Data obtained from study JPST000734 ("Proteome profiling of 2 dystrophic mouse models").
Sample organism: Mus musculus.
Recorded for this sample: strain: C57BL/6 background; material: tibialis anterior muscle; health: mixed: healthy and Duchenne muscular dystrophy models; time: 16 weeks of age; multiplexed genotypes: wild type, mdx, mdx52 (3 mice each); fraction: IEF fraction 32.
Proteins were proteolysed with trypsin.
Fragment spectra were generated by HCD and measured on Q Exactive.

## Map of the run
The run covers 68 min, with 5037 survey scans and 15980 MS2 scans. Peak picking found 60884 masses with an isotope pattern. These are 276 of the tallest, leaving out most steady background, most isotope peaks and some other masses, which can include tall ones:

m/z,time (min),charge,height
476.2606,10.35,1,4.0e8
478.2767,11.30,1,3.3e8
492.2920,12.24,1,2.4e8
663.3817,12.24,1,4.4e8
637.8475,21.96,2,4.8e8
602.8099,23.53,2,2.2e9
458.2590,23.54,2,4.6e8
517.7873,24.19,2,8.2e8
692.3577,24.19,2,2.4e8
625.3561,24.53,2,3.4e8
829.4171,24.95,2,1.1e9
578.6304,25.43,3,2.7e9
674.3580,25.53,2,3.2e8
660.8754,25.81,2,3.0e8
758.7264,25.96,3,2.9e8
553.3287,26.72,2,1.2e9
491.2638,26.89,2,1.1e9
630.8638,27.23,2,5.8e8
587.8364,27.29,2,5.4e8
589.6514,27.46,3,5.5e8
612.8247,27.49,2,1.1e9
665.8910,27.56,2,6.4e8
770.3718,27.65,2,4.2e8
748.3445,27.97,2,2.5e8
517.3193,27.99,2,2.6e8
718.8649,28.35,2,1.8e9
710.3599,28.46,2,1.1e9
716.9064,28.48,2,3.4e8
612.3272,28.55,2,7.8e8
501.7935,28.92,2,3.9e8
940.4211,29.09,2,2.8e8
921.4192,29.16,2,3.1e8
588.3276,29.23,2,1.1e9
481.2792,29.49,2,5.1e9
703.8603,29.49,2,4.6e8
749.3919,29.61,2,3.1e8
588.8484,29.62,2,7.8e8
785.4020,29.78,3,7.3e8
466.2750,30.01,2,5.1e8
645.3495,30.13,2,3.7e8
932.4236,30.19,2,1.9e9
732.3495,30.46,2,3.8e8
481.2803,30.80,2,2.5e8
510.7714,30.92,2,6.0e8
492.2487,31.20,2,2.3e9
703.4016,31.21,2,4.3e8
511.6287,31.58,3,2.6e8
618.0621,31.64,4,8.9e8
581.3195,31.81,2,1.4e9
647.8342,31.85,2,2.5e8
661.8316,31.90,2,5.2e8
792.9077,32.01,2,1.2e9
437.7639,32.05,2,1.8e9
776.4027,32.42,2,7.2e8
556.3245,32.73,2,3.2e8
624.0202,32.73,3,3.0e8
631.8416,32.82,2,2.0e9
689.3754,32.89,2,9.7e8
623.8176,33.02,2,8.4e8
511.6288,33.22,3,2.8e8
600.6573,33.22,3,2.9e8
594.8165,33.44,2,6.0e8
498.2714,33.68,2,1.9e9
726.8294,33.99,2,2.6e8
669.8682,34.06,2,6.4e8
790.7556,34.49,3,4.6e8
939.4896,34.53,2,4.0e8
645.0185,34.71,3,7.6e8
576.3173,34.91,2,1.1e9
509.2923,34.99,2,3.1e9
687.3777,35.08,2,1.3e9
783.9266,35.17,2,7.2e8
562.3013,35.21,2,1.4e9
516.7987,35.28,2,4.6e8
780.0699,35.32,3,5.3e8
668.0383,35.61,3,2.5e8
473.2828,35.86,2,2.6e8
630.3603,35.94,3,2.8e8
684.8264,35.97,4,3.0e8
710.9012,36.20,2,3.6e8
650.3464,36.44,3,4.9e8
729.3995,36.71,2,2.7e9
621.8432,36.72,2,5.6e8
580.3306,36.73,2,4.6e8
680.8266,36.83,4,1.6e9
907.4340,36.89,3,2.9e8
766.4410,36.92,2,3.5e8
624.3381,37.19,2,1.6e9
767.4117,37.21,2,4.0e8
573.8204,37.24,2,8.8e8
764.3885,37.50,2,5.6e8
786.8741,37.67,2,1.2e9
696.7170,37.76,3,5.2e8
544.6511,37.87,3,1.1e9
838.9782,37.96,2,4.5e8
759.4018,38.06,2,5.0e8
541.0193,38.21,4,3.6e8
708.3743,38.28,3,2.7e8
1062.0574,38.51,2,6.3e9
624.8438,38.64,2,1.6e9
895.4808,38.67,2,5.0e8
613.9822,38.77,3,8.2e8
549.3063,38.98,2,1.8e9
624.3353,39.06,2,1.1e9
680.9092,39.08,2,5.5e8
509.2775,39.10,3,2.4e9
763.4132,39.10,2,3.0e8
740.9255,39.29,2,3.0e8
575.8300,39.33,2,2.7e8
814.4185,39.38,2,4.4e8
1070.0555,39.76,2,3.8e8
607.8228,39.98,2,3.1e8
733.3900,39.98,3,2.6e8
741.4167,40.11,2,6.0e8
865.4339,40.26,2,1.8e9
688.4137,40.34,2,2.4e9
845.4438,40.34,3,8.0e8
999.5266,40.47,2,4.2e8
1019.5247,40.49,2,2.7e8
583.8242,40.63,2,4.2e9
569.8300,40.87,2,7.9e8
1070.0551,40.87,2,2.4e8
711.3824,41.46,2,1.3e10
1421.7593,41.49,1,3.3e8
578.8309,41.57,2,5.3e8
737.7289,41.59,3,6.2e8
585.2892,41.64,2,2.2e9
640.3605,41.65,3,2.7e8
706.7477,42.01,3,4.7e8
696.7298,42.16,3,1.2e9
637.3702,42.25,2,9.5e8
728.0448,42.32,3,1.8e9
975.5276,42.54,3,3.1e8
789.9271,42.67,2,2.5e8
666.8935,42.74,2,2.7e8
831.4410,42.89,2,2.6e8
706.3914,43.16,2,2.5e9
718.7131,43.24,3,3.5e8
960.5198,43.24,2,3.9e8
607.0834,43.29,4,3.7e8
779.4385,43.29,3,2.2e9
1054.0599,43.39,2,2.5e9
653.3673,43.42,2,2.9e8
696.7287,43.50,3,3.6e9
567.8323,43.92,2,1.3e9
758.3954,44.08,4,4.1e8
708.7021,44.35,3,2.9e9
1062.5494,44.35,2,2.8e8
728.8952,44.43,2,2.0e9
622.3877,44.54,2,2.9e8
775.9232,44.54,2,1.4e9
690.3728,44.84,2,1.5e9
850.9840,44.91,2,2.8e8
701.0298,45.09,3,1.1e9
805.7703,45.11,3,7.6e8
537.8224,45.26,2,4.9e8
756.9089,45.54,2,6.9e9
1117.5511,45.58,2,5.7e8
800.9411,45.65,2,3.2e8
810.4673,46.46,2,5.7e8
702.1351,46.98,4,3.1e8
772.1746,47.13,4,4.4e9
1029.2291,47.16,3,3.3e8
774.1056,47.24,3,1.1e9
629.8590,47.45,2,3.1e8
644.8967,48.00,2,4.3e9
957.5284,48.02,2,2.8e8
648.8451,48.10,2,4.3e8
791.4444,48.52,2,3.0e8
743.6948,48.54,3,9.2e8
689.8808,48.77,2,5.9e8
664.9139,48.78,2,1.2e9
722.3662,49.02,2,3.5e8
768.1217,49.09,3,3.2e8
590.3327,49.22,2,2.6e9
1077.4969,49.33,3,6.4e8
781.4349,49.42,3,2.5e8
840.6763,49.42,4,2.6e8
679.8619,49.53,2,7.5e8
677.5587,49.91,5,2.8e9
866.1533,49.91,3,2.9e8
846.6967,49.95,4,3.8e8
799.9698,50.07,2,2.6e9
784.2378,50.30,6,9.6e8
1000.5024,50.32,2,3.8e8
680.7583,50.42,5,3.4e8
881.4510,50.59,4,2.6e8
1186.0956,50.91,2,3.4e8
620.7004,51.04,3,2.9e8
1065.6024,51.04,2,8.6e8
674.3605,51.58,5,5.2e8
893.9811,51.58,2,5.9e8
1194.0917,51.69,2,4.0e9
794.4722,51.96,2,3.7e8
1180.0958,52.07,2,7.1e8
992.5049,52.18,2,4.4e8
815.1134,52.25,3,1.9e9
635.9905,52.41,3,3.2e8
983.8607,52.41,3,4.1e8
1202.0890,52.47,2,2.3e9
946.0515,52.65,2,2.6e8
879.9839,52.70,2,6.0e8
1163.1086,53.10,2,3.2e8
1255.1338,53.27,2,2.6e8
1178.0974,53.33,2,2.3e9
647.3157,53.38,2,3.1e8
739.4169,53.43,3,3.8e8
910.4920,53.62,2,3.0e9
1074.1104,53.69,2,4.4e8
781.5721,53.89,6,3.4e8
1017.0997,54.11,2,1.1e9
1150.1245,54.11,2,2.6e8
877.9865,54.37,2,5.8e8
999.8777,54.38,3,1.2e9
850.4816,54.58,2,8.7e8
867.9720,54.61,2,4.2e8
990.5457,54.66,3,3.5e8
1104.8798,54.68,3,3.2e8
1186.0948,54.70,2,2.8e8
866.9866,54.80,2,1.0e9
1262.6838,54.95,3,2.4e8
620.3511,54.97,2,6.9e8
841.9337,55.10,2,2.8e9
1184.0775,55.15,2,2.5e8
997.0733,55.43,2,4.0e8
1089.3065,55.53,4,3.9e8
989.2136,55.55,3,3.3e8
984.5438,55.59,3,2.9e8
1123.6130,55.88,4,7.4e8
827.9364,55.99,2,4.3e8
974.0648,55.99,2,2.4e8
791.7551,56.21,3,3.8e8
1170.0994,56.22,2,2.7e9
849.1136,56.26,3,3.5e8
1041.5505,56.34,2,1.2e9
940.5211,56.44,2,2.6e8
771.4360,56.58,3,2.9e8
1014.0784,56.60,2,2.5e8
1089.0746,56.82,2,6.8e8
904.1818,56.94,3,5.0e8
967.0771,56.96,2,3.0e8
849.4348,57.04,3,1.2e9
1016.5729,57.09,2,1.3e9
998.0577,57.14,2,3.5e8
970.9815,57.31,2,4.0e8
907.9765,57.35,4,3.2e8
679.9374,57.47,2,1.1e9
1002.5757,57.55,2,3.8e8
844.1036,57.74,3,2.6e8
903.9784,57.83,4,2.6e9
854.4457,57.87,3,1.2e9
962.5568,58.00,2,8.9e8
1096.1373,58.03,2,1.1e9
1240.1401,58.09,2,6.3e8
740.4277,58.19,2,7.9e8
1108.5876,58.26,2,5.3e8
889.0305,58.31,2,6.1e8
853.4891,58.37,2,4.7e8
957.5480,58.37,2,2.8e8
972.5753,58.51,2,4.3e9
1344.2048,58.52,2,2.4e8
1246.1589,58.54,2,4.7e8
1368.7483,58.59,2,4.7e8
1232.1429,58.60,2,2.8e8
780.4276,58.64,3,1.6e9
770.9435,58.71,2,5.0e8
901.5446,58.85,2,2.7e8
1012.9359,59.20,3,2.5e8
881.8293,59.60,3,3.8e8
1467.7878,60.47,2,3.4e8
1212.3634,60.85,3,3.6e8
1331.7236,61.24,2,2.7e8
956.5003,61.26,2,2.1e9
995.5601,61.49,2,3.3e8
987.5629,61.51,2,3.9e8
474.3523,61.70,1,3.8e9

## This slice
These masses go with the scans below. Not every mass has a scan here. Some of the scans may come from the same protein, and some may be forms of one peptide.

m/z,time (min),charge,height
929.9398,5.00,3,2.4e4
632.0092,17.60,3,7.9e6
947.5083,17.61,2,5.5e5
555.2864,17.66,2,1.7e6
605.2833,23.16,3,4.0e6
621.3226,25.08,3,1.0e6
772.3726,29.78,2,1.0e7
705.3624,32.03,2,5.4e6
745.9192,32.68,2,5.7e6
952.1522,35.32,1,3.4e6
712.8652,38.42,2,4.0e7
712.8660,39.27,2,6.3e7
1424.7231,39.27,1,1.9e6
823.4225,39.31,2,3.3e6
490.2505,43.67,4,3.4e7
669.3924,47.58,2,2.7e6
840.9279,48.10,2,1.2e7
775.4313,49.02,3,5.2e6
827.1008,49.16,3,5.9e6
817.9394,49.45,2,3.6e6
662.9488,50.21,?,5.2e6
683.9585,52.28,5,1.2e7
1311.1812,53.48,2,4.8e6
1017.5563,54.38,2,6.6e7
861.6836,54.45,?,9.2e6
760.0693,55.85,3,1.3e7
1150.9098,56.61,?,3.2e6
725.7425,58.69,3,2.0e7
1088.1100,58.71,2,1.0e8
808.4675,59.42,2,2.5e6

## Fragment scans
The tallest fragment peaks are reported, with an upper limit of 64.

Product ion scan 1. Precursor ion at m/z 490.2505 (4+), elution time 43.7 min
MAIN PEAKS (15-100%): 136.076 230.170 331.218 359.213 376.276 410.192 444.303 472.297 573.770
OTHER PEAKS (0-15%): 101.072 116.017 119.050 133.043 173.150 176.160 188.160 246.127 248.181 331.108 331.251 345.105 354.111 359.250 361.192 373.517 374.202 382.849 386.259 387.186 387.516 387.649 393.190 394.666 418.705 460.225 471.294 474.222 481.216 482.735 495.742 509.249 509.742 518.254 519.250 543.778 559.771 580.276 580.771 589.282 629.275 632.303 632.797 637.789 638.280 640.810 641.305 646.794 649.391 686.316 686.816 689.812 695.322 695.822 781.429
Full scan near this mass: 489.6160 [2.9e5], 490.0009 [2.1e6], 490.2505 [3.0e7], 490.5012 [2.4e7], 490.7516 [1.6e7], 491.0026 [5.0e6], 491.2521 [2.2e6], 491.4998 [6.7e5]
Call: no confident match

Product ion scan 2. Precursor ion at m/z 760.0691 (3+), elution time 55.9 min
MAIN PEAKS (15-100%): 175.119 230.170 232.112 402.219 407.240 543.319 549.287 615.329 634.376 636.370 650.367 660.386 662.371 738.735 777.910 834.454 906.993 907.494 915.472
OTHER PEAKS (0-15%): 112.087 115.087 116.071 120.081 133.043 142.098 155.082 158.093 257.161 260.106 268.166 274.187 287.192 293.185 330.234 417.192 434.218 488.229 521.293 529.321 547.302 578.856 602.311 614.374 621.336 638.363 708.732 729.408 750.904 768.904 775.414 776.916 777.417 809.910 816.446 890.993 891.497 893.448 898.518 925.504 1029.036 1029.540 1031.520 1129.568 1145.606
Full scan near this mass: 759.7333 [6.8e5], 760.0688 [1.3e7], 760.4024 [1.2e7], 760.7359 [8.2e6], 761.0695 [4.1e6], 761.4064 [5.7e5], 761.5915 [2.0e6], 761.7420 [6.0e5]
Call: [+229.1629]-GDFIPGLRVDGM[+15.9949]DILC[+57.0215]VR, very strong, 99%
Interpreted peaks:
* 112.087 = immonium R-NH3
* 120.081 = immonium F
* 133.043 = immonium C(cam)
* 155.082 = internal PG
* 158.093 = y1-NH3
* 175.119 = y1
* 230.170 = tag ion
* 232.112 = internal C[+57.0215]V-CO
* 257.161 = y2-NH3
* 260.106 = internal C[+57.0215]V
* 268.166 = internal IPG
* 274.187 = y2
* 287.192 = b1
* 402.219 = b2
* 417.192 = y3-NH3
* 434.218 = y3
* 521.293 = a3
* 543.319 = b8 2+
* 547.302 = y4
* 549.287 = b3
* 634.376 = a4
* 638.363 = internal PGLRVD
* 650.367 = b10 2+
* 660.386 = y5
* 662.371 = b4
* 738.735 = parent-CH4SO 3+
* 775.414 = y6
* 809.910 = b13 2+
* 816.446 = b6
* 915.472 = y8-CH4SO
* 1129.568 = y10-CH4SO

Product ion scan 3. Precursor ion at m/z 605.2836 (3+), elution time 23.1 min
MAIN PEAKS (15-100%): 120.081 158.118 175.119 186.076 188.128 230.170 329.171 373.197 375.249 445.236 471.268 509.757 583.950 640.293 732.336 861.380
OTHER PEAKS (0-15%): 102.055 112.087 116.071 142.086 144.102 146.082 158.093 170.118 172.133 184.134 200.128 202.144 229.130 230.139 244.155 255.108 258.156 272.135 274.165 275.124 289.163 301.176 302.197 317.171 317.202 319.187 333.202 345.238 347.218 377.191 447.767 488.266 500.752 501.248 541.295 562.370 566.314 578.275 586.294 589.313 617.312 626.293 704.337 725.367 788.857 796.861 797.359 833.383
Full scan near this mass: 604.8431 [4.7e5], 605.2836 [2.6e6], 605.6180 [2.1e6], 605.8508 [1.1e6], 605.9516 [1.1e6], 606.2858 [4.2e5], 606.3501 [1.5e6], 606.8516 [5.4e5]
Call: [+229.1629]-SGNEDEFRDM[+15.9949]VNR, very strong, 99%
Interpreted peaks:
* 102.055 = immonium E
* 112.087 = immonium R-NH3
* 120.081 = immonium F
* 158.093 = y1-NH3
* 175.119 = y1
* 230.170 = tag ion
* 272.135 = y2-NH3
* 289.163 = y2
* 317.202 = b1
* 471.268 = y4-CH4SO
* 488.266 = b3
* 583.950 = parent-CH4SO 3+
* 586.294 = y5-CH4SO
* 589.313 = a4
* 617.312 = b4
* 640.293 = b9 2+
* 732.336 = b5
* 833.383 = a6
* 861.380 = b6

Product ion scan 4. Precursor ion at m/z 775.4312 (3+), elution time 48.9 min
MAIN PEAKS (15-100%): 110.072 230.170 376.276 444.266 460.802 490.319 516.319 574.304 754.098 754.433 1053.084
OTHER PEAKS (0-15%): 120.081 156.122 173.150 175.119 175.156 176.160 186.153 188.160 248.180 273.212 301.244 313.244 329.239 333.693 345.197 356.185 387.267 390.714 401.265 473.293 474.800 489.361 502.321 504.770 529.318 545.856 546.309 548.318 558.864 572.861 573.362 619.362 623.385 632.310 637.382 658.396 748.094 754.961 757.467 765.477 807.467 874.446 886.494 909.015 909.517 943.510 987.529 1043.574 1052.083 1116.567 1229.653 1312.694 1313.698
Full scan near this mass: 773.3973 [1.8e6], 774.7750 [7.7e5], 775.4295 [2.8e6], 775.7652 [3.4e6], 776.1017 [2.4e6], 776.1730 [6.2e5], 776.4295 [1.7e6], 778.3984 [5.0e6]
Call: [+229.1629]-VDK[+229.1629]FM[+15.9949]IELD[-18.0106]GTENK[+229.1629], moderate, 75%; [+229.1629]-VDK[+229.1629]FM[+15.9949]IELDGT[-18.0106]ENK[+229.1629], very weak, 15%
The site of the modification is ambiguous.
Interpreted peaks (first sequence):
* 120.081 = immonium F
* 230.170 = tag ion
* 301.244 = a1
* 329.239 = b1
* 376.276 = y1
* 401.265 = b3 2+
* 444.266 = b2
* 473.293 = y2-NH3
* 474.800 = b4 2+
* 490.319 = y2
* 548.318 = b5 2+
* 619.362 = y3
* 754.098 = parent-CH4SO 3+
* 754.433 = parent-CH4SO 3+ isotope
* 874.446 = y6
* 987.529 = y7
* 1116.567 = y8
* 1229.653 = y9
* 1312.694 = y10-CH4SO
* 1313.698 = y10-CH4SO isotope

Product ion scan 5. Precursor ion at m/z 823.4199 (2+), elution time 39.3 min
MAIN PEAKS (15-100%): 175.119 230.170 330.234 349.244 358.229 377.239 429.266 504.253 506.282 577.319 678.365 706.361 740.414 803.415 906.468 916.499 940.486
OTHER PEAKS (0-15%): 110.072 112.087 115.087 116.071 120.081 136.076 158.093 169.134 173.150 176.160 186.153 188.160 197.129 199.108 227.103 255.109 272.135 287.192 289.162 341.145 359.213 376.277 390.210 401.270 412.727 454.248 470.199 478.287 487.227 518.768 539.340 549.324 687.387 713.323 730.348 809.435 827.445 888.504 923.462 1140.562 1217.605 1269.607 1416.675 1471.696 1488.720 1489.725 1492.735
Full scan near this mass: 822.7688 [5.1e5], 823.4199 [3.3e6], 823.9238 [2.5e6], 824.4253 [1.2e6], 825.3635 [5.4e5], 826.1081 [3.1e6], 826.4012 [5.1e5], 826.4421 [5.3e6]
Call: [+229.1629]-FEAEPLPENTNR, strong, 90%
Interpreted peaks:
* 112.087 = immonium R-NH3
* 120.081 = immonium F
* 158.093 = y1-NH3
* 175.119 = y1
* 199.108 = internal EP-CO
* 227.103 = internal EP
* 230.170 = tag ion
* 272.135 = y2-NH3
* 289.162 = y2
* 341.145 = internal PEN
* 349.244 = a1
* 377.239 = b1
* 390.210 = y3
* 478.287 = a2
* 487.227 = y4-NH3
* 504.253 = y4
* 506.282 = b2
* 549.324 = a3
* 577.319 = b3
* 678.365 = a4
* 706.361 = b4
* 713.323 = y6-NH3
* 730.348 = y6
* 803.415 = b5
* 888.504 = a6
* 916.499 = b6
* 923.462 = y8-NH3
* 940.486 = y8
* 1140.562 = y10
* 1269.607 = y11

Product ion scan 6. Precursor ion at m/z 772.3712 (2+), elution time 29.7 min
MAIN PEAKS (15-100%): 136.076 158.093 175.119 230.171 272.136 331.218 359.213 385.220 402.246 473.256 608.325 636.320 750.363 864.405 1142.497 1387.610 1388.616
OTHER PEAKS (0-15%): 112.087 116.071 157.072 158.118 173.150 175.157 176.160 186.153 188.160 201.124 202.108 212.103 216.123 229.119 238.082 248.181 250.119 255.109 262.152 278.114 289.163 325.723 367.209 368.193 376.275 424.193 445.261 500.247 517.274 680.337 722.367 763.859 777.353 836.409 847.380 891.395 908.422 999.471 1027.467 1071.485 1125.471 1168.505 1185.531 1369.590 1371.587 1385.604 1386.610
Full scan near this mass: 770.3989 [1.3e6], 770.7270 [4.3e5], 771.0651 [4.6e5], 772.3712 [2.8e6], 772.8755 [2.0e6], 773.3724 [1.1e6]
Call: [+229.1629]-ENYNNYDLNR, very strong, 99%
Interpreted peaks:
* 112.087 = immonium R-NH3
* 136.076 = immonium Y
* 158.093 = y1-NH3
* 175.119 = y1
* 201.124 = internal DL-CO
* 229.119 = internal DL
* 230.171 = tag ion
* 250.119 = internal NY-CO
* 272.136 = y2-NH3
* 278.114 = internal NY
* 289.163 = y2
* 331.218 = a1
* 359.213 = b1
* 385.220 = y3-NH3
* 402.246 = y3
* 445.261 = a2
* 473.256 = b2
* 500.247 = y4-NH3
* 517.274 = y4
* 608.325 = a3
* 636.320 = b3
* 680.337 = y5
* 722.367 = a4
* 750.363 = b4
* 763.859 = parent-NH3 2+
* 777.353 = y6-NH3
* 836.409 = a5
* 847.380 = b5-NH3
* 864.405 = b5
* 891.395 = y7-NH3
* 908.422 = y7
* 999.471 = a6
* 1027.467 = b6
* 1071.485 = y8
* 1125.471 = b7-NH3
* 1142.497 = b7
* 1168.505 = y9-NH3
* 1185.531 = y9

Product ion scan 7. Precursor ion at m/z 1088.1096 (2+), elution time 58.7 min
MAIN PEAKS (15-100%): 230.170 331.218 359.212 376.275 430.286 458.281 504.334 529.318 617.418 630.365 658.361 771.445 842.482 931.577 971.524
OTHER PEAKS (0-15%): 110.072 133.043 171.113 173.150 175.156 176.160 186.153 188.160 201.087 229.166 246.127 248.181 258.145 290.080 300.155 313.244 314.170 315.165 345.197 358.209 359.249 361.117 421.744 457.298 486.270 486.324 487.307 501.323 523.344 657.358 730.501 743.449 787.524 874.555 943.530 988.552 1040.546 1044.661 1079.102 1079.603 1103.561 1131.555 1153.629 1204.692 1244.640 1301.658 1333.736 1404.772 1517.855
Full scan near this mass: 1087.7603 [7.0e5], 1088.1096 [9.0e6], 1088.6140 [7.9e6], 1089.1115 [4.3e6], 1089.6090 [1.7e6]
Call: [+229.1629]-EVAELAEC[+57.0215]IGSGLIQK[+229.1629], very strong, 99%
Interpreted peaks:
* 133.043 = immonium C(cam)
* 171.113 = internal VA
* 201.087 = internal AE
* 230.170 = tag ion
* 258.145 = internal IGS
* 290.080 = internal EC[+57.0215]
* 300.155 = internal VAE
* 314.170 = internal AEL
* 315.165 = internal IGSG
* 331.218 = a1
* 359.212 = b1
* 359.249 = y1-NH3
* 361.117 = internal AEC[+57.0215]
* 376.275 = y1
* 430.286 = a2
* 458.281 = b2
* 486.324 = y2-H2O
* 487.307 = y2-NH3
* 501.323 = a3
* 504.334 = y2
* 529.318 = b3
* 617.418 = y3
* 630.365 = a4
* 658.361 = b4
* 730.501 = y4
* 743.449 = a5
* 771.445 = b5
* 787.524 = y5
* 842.482 = b6
* 874.555 = y6
* 931.577 = y7
* 943.530 = a7
* 971.524 = b7
* 1044.661 = y8
* 1079.102 = parent-H2O 2+
* 1079.603 = parent-NH3 2+
* 1103.561 = a8
* 1131.555 = b8
* 1204.692 = y9
* 1244.640 = b9
* 1301.658 = b10
* 1333.736 = y10
* 1404.772 = y11
* 1517.855 = y12

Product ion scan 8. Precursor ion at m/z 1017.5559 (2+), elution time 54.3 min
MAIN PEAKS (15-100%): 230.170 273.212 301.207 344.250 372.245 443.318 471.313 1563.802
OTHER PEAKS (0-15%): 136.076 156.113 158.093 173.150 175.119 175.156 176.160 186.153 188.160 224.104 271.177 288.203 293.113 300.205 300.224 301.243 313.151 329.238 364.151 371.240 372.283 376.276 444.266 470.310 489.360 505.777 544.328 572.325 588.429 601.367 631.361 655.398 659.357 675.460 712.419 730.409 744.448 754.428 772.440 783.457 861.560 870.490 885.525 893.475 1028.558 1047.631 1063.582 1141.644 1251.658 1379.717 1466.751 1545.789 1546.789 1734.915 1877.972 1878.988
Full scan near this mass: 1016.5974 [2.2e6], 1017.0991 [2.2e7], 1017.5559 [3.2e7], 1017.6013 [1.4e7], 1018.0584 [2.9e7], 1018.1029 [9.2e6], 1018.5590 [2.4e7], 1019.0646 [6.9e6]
Call: [+229.1629]-AAVPSGASTGIYEALELR, very strong, 99%
Interpreted peaks:
* 136.076 = immonium Y
* 158.093 = y1-NH3
* 175.119 = y1
* 230.170 = tag ion
* 271.177 = y2-NH3
* 273.212 = a1
* 288.203 = y2
* 293.113 = internal YE
* 301.207 = b1
* 313.151 = internal PSGA
* 344.250 = a2
* 364.151 = internal YEA
* 372.245 = b2
* 443.318 = a3
* 471.313 = b3
* 601.367 = y5
* 655.398 = b5
* 712.419 = b6
* 730.409 = y6
* 783.457 = b7
* 870.490 = b8
* 893.475 = y7
* 1028.558 = b10
* 1063.582 = y9
* 1141.644 = b11
* 1251.658 = y11
* 1379.717 = y13
* 1466.751 = y14
* 1545.789 = y15-H2O
* 1546.789 = y15-NH3
* 1563.802 = y15
Probably co-isolated: [+229.1629]-VDQSILTGESVSVIK[+229.1629], 2+, precursor 1017.10. Ions: y1 376.276, b2 444.266, y2 489.360, b3 572.325, y3 588.429, b4 659.357, y4 675.460, b5 772.440, y6 861.560, b6 885.525, y8 1047.631

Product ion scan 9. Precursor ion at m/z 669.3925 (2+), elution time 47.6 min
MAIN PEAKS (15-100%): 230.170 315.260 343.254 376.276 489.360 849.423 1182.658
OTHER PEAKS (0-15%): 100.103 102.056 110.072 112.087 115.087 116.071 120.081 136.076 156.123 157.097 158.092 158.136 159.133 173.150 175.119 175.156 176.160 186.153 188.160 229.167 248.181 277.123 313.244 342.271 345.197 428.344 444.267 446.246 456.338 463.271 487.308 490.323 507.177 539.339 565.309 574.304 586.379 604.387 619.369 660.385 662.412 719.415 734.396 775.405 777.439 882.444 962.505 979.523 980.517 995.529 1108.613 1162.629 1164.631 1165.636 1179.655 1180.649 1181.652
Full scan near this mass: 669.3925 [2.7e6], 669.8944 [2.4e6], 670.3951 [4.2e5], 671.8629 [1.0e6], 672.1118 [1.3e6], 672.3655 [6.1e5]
Call: [+229.1629]-LLM[+31.9898]DDLK[+229.1629], strong, 90%
Interpreted peaks:
* 230.170 = tag ion
* 277.123 = internal LM[+31.9898]
* 315.260 = a1
* 343.254 = b1
* 376.276 = y1
* 428.344 = a2
* 456.338 = b2
* 489.360 = y2
* 507.177 = internal LM[+31.9898]DD
* 586.379 = y3-H2O
* 604.387 = y3
* 619.369 = b3
* 660.385 = parent-H2O 2+
* 719.415 = y4
* 734.396 = b4
* 849.423 = b5
* 882.444 = y5
* 962.505 = b6
* 995.529 = y6

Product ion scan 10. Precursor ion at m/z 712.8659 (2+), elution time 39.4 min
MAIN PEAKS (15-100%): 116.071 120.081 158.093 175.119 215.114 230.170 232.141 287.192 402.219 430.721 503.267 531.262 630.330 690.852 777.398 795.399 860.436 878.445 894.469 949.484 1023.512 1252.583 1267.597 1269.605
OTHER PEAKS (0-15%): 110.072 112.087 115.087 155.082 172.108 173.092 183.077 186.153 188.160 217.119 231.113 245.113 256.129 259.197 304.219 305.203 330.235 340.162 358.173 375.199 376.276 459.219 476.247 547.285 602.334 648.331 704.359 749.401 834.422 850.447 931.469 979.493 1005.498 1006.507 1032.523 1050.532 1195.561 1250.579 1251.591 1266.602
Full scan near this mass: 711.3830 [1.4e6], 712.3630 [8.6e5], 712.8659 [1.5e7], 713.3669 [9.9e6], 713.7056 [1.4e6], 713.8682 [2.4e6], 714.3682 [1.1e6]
Call: [+229.1629]-GDEVFTATE[+14.0157]GR, strong, 90%
Interpreted peaks:
* 112.087 = immonium R-NH3
* 120.081 = immonium F
* 155.082 = internal TA-H2O
* 158.093 = y1-NH3
* 173.092 = internal TA
* 175.119 = y1
* 215.114 = y2-NH3
* 217.119 = internal TE[+14.0157]-CO
* 230.170 = tag ion
* 232.141 = y2
* 245.113 = internal TE[+14.0157]
* 259.197 = a1
* 287.192 = b1
* 358.173 = y3-NH3
* 375.199 = y3
* 402.219 = b2
* 459.219 = y4-NH3
* 476.247 = y4
* 503.267 = a3
* 531.262 = b3
* 547.285 = y5
* 602.334 = a4
* 630.330 = b4
* 648.331 = y6
* 704.359 = parent-NH3 2+
* 749.401 = a5
* 777.398 = b5
* 795.399 = y7
* 850.447 = a6
* 860.436 = b6-H2O
* 878.445 = b6
* 894.469 = y8
* 931.469 = b7-H2O
* 949.484 = b7
* 1005.498 = y9-H2O
* 1023.512 = y9
* 1032.523 = b8-H2O
* 1050.532 = b8

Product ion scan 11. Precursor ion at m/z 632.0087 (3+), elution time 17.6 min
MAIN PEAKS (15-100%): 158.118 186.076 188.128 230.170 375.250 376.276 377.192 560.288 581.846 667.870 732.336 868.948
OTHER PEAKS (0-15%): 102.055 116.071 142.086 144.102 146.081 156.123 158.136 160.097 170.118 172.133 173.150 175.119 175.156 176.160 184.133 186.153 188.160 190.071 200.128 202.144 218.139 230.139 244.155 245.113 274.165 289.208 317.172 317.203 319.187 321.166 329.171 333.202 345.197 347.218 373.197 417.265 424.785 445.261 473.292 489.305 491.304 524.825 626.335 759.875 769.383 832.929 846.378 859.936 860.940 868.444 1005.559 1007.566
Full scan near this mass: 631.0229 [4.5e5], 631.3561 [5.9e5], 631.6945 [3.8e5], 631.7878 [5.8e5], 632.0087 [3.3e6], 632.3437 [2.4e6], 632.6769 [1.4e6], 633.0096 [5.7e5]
Call: [+229.1629]-SQDGN[+0.9840]NAEK[+229.1629]DK[+229.1629], very strong, 98%
Interpreted peaks:
* 102.055 = immonium E
* 230.170 = tag ion
* 289.208 = a1
* 317.203 = b1
* 376.276 = y1
* 417.265 = a2
* 424.785 = y3 2+
* 445.261 = b2
* 473.292 = y2-H2O
* 489.305 = y4 2+
* 491.304 = y2
* 524.825 = y5 2+
* 560.288 = b3
* 581.846 = y6 2+
* 626.335 = parent-NH3 3+
* 667.870 = y8 2+
* 732.336 = b5
* 759.875 = b10 2+
* 846.378 = b6

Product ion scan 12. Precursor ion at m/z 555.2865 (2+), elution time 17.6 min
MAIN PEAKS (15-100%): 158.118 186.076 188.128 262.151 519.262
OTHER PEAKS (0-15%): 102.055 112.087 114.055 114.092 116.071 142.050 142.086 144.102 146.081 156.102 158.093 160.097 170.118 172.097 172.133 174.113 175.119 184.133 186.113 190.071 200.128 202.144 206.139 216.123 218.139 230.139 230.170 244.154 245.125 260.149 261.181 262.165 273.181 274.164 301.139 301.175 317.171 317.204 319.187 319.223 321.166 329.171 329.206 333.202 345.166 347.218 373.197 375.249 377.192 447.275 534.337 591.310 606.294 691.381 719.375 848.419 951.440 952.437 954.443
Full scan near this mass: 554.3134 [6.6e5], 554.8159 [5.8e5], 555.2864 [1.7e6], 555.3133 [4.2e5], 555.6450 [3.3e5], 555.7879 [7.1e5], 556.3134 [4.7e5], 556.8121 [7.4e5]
Call: [+229.1629]-SSDSLESR, very strong, 98%
Interpreted peaks:
* 102.055 = immonium E
* 112.087 = immonium R-NH3
* 158.093 = y1-NH3
* 175.119 = y1
* 230.170 = tag ion
* 245.125 = y2-NH3
* 262.151 = y2
* 317.204 = b1
* 519.262 = b3
* 591.310 = y5
* 606.294 = b4
* 691.381 = a5
* 719.375 = b5
* 848.419 = b6

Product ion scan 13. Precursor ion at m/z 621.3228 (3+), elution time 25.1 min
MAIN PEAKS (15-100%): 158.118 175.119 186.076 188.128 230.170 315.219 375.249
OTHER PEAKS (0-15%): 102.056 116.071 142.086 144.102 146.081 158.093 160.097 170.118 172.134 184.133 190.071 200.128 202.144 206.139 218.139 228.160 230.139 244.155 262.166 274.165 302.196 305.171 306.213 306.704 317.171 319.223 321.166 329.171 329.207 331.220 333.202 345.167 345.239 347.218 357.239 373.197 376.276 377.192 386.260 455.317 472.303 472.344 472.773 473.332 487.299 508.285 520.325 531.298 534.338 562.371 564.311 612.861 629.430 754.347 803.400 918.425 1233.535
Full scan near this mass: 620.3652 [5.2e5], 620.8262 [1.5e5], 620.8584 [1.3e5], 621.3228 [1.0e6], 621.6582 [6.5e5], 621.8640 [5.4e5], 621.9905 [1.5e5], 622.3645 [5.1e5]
Call: [+229.1629]-TAEE[+14.0157]EDEADPK[+229.1629]R, weak, 45%; [+229.1629]-TAEEE[+14.0157]DEADPK[+229.1629]R, weak, 45%
The site of the modification is ambiguous.
Interpreted peaks (first sequence):
* 102.056 = immonium E
* 158.093 = y1-NH3
* 175.119 = y1
* 230.170 = tag ion
* 306.704 = y3-NH3 2+
* 315.219 = y3 2+
* 331.220 = b1
* 472.773 = y6 2+
* 531.298 = b3
* 629.430 = y3
* 803.400 = b5
* 918.425 = b6
* 1233.535 = b9

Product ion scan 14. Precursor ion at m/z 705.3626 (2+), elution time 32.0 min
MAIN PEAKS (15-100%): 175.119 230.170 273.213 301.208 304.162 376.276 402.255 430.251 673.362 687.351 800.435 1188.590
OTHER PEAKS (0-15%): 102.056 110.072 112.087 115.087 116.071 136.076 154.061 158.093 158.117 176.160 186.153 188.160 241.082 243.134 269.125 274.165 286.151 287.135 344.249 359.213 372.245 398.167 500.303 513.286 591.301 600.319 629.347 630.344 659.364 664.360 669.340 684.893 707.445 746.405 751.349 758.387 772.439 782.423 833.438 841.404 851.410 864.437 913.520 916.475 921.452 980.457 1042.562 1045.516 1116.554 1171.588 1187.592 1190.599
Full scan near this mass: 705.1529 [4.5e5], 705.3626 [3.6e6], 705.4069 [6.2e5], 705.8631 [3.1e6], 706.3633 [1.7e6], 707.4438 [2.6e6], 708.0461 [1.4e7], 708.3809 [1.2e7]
Call: [+229.1629]-AEM[+15.9949]SSILEER, very strong, 99%
Interpreted peaks:
* 102.056 = immonium E
* 112.087 = immonium R-NH3
* 158.093 = y1-NH3
* 175.119 = y1
* 230.170 = tag ion
* 273.213 = a1
* 286.151 = y2-H2O
* 287.135 = y2-NH3
* 301.208 = b1
* 304.162 = y2
* 402.255 = a2
* 430.251 = b2
* 513.286 = b3-CH4SO
* 600.319 = b4-CH4SO
* 673.362 = parent-CH4SO 2+
* 687.351 = b5-CH4SO
* 746.405 = y6
* 751.349 = b5
* 800.435 = b6-CH4SO
* 833.438 = y7
* 864.437 = b6
* 913.520 = b7-CH4SO
* 916.475 = y8-CH4SO
* 1042.562 = b8-CH4SO
* 1045.516 = y9-CH4SO

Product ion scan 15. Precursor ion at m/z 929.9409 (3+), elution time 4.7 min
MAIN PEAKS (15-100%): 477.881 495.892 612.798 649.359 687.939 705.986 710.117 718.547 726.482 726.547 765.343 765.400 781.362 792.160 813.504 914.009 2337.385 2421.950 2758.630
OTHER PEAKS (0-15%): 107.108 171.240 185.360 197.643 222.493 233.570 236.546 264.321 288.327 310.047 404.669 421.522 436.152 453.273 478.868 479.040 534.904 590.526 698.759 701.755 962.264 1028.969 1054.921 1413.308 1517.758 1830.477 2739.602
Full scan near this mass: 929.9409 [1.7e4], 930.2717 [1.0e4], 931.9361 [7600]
Call: no reliable match

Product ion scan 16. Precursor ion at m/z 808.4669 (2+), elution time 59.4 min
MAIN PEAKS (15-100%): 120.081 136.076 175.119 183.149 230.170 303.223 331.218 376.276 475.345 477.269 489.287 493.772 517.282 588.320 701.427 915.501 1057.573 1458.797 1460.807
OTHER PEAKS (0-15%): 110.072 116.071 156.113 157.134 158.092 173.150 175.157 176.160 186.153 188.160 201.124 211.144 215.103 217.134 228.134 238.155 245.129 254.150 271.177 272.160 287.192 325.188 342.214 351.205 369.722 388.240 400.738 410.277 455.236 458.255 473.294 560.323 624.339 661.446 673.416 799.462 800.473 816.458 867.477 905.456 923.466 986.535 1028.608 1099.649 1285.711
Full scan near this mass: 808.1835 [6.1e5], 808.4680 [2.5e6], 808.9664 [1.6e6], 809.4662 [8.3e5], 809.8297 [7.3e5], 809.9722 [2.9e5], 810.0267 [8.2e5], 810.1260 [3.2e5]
Call: [+229.1629]-TGEAIVDAALSALR, very strong, 99%
Interpreted peaks:
* 158.092 = y1-NH3
* 175.119 = y1
* 201.124 = internal LS
* 215.103 = internal VD
* 230.170 = tag ion
* 254.150 = internal ALS-H2O
* 271.177 = y2-NH3
* 272.160 = internal ALS
* 303.223 = a1
* 331.218 = b1
* 342.214 = y3-NH3
* 388.240 = b2
* 489.287 = a3
* 517.282 = b3
* 560.323 = a4
* 588.320 = b4
* 701.427 = y7
* 799.462 = parent-H2O 2+
* 800.473 = b6
* 816.458 = y8
* 915.501 = b7
* 986.535 = b8
* 1028.608 = y10
* 1057.573 = b9
* 1099.649 = y11
* 1285.711 = y13

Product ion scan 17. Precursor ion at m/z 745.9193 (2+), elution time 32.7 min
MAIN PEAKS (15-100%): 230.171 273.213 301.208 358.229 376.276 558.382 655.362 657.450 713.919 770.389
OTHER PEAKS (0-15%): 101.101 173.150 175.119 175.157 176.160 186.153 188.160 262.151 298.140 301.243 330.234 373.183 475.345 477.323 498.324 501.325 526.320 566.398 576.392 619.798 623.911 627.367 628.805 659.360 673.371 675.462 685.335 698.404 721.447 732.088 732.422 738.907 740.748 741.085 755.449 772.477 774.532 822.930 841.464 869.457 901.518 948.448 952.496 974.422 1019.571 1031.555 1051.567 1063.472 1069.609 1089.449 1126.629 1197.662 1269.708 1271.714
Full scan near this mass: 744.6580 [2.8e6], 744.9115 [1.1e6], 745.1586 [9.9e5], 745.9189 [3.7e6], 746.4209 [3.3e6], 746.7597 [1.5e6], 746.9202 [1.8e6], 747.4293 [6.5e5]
Call: [+229.1629]-AGPAEN[+0.9840]VM[+15.9949]VK[+229.1629], very strong, 99%
Interpreted peaks:
* 230.171 = tag ion
* 273.213 = a1
* 298.140 = internal PAE
* 301.208 = b1
* 330.234 = a2
* 358.229 = b2
* 376.276 = y1
* 475.345 = y2
* 498.324 = a4
* 526.320 = b4
* 558.382 = y3-CH4SO
* 627.367 = a5
* 655.362 = b5
* 657.450 = y4-CH4SO
* 713.919 = parent-CH4SO 2+
* 721.447 = y4
* 770.389 = b6
* 772.477 = y5-CH4SO
* 841.464 = a7
* 869.457 = b7
* 901.518 = y6-CH4SO
* 952.496 = b8-CH4SO
* 1051.567 = b9-CH4SO
* 1069.609 = y8-CH4SO
* 1126.629 = y9-CH4SO

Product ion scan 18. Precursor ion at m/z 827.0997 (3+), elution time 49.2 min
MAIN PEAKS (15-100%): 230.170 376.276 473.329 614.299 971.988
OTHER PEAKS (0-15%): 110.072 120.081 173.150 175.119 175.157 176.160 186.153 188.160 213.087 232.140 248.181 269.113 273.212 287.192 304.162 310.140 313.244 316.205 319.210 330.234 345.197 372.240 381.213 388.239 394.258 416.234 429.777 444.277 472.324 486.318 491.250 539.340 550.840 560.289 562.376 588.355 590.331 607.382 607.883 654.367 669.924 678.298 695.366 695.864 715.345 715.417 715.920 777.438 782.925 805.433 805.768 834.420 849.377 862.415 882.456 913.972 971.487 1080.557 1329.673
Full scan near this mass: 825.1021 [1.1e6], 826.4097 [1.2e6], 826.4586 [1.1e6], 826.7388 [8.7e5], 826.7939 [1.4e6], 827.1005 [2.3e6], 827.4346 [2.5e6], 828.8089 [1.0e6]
Call: [+229.1629]-GEM[+15.9949]DTFPTFK[+229.1629]FDDPK[+229.1629] isolated at M+1, weak, 55%
Interpreted peaks:
* 120.081 = immonium F
* 230.170 = tag ion
* 287.192 = b1
* 376.276 = y1
* 388.239 = a2
* 416.234 = b2
* 473.329 = y2
* 588.355 = y3
* 614.299 = b4-CH4SO
* 678.298 = b4
* 715.345 = b5-CH4SO
* 805.433 = parent-CH4SO 3+
* 805.768 = parent-CH4SO 3+ isotope
* 862.415 = b6-CH4SO

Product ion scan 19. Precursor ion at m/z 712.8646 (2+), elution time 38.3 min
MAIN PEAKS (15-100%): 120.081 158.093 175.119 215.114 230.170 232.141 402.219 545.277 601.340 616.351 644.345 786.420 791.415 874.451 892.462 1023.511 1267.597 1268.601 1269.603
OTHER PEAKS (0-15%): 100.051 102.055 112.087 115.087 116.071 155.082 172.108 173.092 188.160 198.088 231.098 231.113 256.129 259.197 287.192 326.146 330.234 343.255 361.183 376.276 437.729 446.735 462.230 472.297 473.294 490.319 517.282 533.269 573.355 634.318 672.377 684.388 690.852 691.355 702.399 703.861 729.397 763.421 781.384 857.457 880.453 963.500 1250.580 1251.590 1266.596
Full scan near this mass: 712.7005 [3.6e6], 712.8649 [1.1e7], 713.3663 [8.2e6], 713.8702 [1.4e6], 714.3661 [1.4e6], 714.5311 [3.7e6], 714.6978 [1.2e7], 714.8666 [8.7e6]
Same precursor as scan 10. A modification may sit on another residue here, which would move the fragments between the two sites. Shared peaks include scan 10's b1, b2, y1, y2 and y9.
Call: [+229.1629]-GDE[+14.0157]VFTATEGR, strong, 90%
Interpreted peaks:
* 102.055 = immonium E
* 112.087 = immonium R-NH3
* 120.081 = immonium F
* 155.082 = internal TA-H2O
* 158.093 = y1-NH3
* 173.092 = internal TA
* 175.119 = y1
* 215.114 = y2-NH3
* 230.170 = tag ion
* 231.098 = internal TE
* 232.141 = y2
* 259.197 = a1
* 287.192 = b1
* 361.183 = y3
* 402.219 = b2
* 462.230 = y4
* 517.282 = a3
* 533.269 = y5
* 545.277 = b3
* 616.351 = a4
* 634.318 = y6
* 644.345 = b4
* 703.861 = parent-H2O 2+
* 763.421 = a5
* 781.384 = y7
* 791.415 = b5
* 874.451 = b6-H2O
* 880.453 = y8
* 892.462 = b6
* 963.500 = b7
* 1023.511 = y9

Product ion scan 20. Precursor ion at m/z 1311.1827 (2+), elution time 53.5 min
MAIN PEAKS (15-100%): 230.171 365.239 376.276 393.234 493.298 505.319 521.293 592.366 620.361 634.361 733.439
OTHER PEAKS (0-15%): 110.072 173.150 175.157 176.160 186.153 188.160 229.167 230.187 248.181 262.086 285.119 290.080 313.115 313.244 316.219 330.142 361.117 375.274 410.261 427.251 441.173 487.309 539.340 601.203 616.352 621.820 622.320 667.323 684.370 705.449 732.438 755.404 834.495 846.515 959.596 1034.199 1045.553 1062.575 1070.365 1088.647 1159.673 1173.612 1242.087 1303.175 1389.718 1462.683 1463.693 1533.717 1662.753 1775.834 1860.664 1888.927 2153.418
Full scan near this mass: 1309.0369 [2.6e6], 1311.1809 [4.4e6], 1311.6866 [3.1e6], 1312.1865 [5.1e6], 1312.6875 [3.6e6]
Call: [+229.1629]-YQVITN[-17.0265]GGQC[+57.0215]EAELIVEEK[+229.1629], weak, 40%; [+229.1629]-YQVITNGGQ[-17.0265]C[+57.0215]EAELIVEEK[+229.1629], very weak, 30%
The site of the modification is ambiguous.
Interpreted peaks (first sequence):
* 230.171 = tag ion
* 262.086 = internal C[+57.0215]E-CO
* 290.080 = internal C[+57.0215]E
* 313.115 = internal TN[-17.0265]GG
* 361.117 = internal C[+57.0215]EA
* 365.239 = a1
* 376.276 = y1
* 393.234 = b1
* 487.309 = y2-H2O
* 493.298 = a2
* 505.319 = y2
* 521.293 = b2
* 592.366 = a3
* 616.352 = y3-H2O
* 620.361 = b3
* 634.361 = y3
* 705.449 = a4
* 733.439 = b4
* 834.495 = b5
* 846.515 = y5
* 959.596 = y6
* 1045.553 = b8
* 1088.647 = y7
* 1159.673 = y8
* 1173.612 = b9
* 1462.683 = b11
* 1463.693 = b11 isotope
* 1533.717 = b12
* 1662.753 = b13
* 1775.834 = b14
* 1888.927 = b15

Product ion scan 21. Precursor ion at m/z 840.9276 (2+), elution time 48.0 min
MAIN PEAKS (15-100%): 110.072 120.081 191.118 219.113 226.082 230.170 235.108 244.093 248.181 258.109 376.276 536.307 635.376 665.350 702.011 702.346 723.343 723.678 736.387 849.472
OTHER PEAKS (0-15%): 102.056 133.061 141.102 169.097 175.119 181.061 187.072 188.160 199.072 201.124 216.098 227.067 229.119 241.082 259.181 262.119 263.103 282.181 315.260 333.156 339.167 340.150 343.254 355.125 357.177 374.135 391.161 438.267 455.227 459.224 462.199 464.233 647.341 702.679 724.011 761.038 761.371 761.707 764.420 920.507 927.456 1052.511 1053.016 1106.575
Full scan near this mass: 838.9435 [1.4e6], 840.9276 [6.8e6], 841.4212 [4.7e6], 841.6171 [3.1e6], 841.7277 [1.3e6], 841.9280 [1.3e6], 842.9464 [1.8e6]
Call: AFNELGEALAEC[+57.0215]K[+229.1629], very strong, 99%
Interpreted peaks:
* 102.056 = immonium E
* 120.081 = immonium F
* 191.118 = a2
* 219.113 = b2
* 230.170 = tag ion
* 258.109 = internal GEA
* 333.156 = b3
* 339.167 = internal NEL-H2O
* 357.177 = internal NEL
* 376.276 = y1
* 391.161 = internal FNE
* 462.199 = b4
* 536.307 = y2
* 647.341 = y3-H2O
* 665.350 = y3
* 736.387 = y4
* 849.472 = y5
* 920.507 = y6
* 927.456 = b9-H2O
* 1106.575 = y8

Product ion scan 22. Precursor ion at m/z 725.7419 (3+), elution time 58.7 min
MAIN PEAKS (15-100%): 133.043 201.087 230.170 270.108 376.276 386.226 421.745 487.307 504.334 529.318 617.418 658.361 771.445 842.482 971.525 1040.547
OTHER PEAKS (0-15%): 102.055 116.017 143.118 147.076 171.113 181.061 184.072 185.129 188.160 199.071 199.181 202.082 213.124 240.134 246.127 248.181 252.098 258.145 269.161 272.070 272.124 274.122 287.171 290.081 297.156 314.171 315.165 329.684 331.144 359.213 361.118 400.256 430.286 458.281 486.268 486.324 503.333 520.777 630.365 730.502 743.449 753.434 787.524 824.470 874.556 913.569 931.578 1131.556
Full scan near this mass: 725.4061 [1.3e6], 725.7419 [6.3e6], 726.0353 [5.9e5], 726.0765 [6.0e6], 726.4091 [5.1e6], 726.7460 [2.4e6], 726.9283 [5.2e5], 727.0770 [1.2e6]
Same neutral mass as scan 7, at another charge and at about the same time. Recurring here: scan 7's b8, y1, y2, y3, y4, y5, y6 and y7.
Call: [+229.1629]-EVAELAEC[+57.0215]IGSGLIQK[+229.1629], very strong, 99%
Interpreted peaks:
* 102.055 = immonium E
* 133.043 = immonium C(cam)
* 143.118 = internal VA-CO
* 171.113 = internal VA
* 184.072 = internal GSG-H2O
* 185.129 = internal LA
* 201.087 = internal AE
* 202.082 = internal GSG
* 230.170 = tag ion
* 240.134 = internal IGS-H2O
* 246.127 = internal C[+57.0215]I-CO
* 258.145 = internal IGS
* 272.070 = internal EC[+57.0215]-H2O
* 274.122 = internal C[+57.0215]I
* 290.081 = internal EC[+57.0215]
* 314.171 = internal AEL
* 315.165 = internal IGSG
* 331.144 = internal C[+57.0215]IG
* 359.213 = b1
* 361.118 = internal AEC[+57.0215]
* 376.276 = y1
* 430.286 = a2
* 458.281 = b2
* 486.324 = y2-H2O
* 487.307 = y2-NH3
* 504.334 = y2
* 529.318 = b3
* 617.418 = y3
* 630.365 = a4
* 658.361 = b4
* 730.502 = y4
* 743.449 = a5
* 753.434 = b5-H2O
* 771.445 = b5
* 787.524 = y5
* 824.470 = b6-H2O
* 842.482 = b6
* 874.556 = y6
* 913.569 = y7-H2O
* 931.578 = y7
* 971.525 = b7
* 1131.556 = b8

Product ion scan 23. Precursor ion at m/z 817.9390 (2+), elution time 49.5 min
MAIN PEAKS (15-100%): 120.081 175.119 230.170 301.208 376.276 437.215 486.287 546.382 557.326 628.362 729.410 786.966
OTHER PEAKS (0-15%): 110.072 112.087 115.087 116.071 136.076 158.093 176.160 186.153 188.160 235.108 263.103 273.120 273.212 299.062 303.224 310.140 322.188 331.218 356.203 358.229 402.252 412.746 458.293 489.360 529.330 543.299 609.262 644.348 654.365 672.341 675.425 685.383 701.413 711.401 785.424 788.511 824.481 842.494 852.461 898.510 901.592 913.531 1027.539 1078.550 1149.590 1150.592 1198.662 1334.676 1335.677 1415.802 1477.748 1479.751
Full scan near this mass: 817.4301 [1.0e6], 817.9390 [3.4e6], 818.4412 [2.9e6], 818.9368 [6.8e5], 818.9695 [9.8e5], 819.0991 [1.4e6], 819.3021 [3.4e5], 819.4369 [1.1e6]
Call: [+229.1629]-AGQAATLALGDFDR, very strong, 99%
Interpreted peaks:
* 112.087 = immonium R-NH3
* 120.081 = immonium F
* 158.093 = y1-NH3
* 175.119 = y1
* 230.170 = tag ion
* 235.108 = internal DF-CO
* 263.103 = internal DF
* 273.120 = y2-NH3
* 273.212 = a1
* 301.208 = b1
* 358.229 = b2
* 437.215 = y3
* 458.293 = a3
* 486.287 = b3
* 529.330 = a4
* 557.326 = b4
* 609.262 = y5
* 628.362 = b5
* 701.413 = a6
* 711.401 = b6-H2O
* 729.410 = b6
* 824.481 = b7-H2O
* 842.494 = b7
* 913.531 = b8
* 1078.550 = y10
* 1149.590 = y11
* 1150.592 = y11 isotope
* 1198.662 = b11
* 1334.676 = y13
* 1335.677 = y13 isotope

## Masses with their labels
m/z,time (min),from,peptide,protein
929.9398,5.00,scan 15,not assigned,-
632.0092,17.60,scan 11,[+229.1629]-SQDGN[+0.9840]NAEK[+229.1629]DK[+229.1629],Stac3
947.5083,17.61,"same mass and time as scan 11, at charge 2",[+229.1629]-SQDGN[+0.9840]NAEK[+229.1629]DK[+229.1629],Stac3
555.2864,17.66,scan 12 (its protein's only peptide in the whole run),[+229.1629]-SSDSLESR,Tor1aip1 (rests on one peptide)
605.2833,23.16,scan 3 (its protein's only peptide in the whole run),[+229.1629]-SGNEDEFRDM[+15.9949]VNR,Amy1 (rests on one peptide)
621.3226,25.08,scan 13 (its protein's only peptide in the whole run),[+229.1629]-TAEE[+14.0157]EDEADPK[+229.1629]R (site uncertain),Ptms (rests on one peptide)
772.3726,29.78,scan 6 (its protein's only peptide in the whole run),[+229.1629]-ENYNNYDLNR,Cpm (rests on one peptide)
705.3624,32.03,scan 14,[+229.1629]-AEM[+15.9949]SSILEER,Atp5f1a
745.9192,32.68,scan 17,[+229.1629]-AGPAEN[+0.9840]VM[+15.9949]VK[+229.1629],Mybpc2
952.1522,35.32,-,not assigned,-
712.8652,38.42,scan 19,[+229.1629]-GDE[+14.0157]VFTATEGR,Mybpc2
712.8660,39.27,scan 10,[+229.1629]-GDEVFTATE[+14.0157]GR,Mybpc2
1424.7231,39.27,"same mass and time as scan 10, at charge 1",[+229.1629]-GDEVFTATE[+14.0157]GR,Mybpc2
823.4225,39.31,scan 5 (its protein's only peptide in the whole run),[+229.1629]-FEAEPLPENTNR,Pi4k2a (rests on one peptide)
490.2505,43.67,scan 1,not assigned,-
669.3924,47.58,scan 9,[+229.1629]-LLM[+31.9898]DDLK[+229.1629],Acsl1
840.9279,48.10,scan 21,AFNELGEALAEC[+57.0215]K[+229.1629],Mybpc2
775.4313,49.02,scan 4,[+229.1629]-VDK[+229.1629]FM[+15.9949]IELD[-18.0106]GTENK[+229.1629] (site uncertain),Eno3
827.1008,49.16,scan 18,[+229.1629]-GEM[+15.9949]DTFPTFK[+229.1629]FDDPK[+229.1629] isolated at M+1 (uncertain),"Atp5pf, if the peptide is right"
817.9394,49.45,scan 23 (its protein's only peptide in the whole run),[+229.1629]-AGQAATLALGDFDR,Gtpbp2 (rests on one peptide)
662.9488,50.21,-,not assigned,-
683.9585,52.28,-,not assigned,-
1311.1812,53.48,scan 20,[+229.1629]-YQVITN[-17.0265]GGQC[+57.0215]EAELIVEEK[+229.1629] (only a guess),"Mybpc2, if the peptide is right"
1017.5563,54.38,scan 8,[+229.1629]-AAVPSGASTGIYEALELR,Eno3 (or a close relative)
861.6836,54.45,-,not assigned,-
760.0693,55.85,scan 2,[+229.1629]-GDFIPGLRVDGM[+15.9949]DILC[+57.0215]VR,Pdha1
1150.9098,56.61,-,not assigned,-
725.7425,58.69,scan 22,[+229.1629]-EVAELAEC[+57.0215]IGSGLIQK[+229.1629],Acsl1
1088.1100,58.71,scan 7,[+229.1629]-EVAELAEC[+57.0215]IGSGLIQK[+229.1629],Acsl1
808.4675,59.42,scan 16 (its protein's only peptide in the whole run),[+229.1629]-TGEAIVDAALSALR,Pdia6 (rests on one peptide)

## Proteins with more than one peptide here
- Scans 4 and 8: 2 peptides of Beta-enolase (Eno3, P21550). These scans cover residues 33-50 and 90-103 of its 434 residues. 1 of the peptides could also come from a close relative.
- Scans 7, 9 and 22: 2 peptides of Long-chain-fatty-acid--CoA ligase 1 (Acsl1, P41216). These scans cover residues 126-141 and 351-357 of its 699 residues.
- Scans 10, 17, 19 and 21: 3 peptides of Myosin-binding protein C, fast-type (Mybpc2, Q5XKE0). These scans cover residues 576-586, 928-937 and 1117-1129 of its 1136 residues. Scan 20 may belong here too.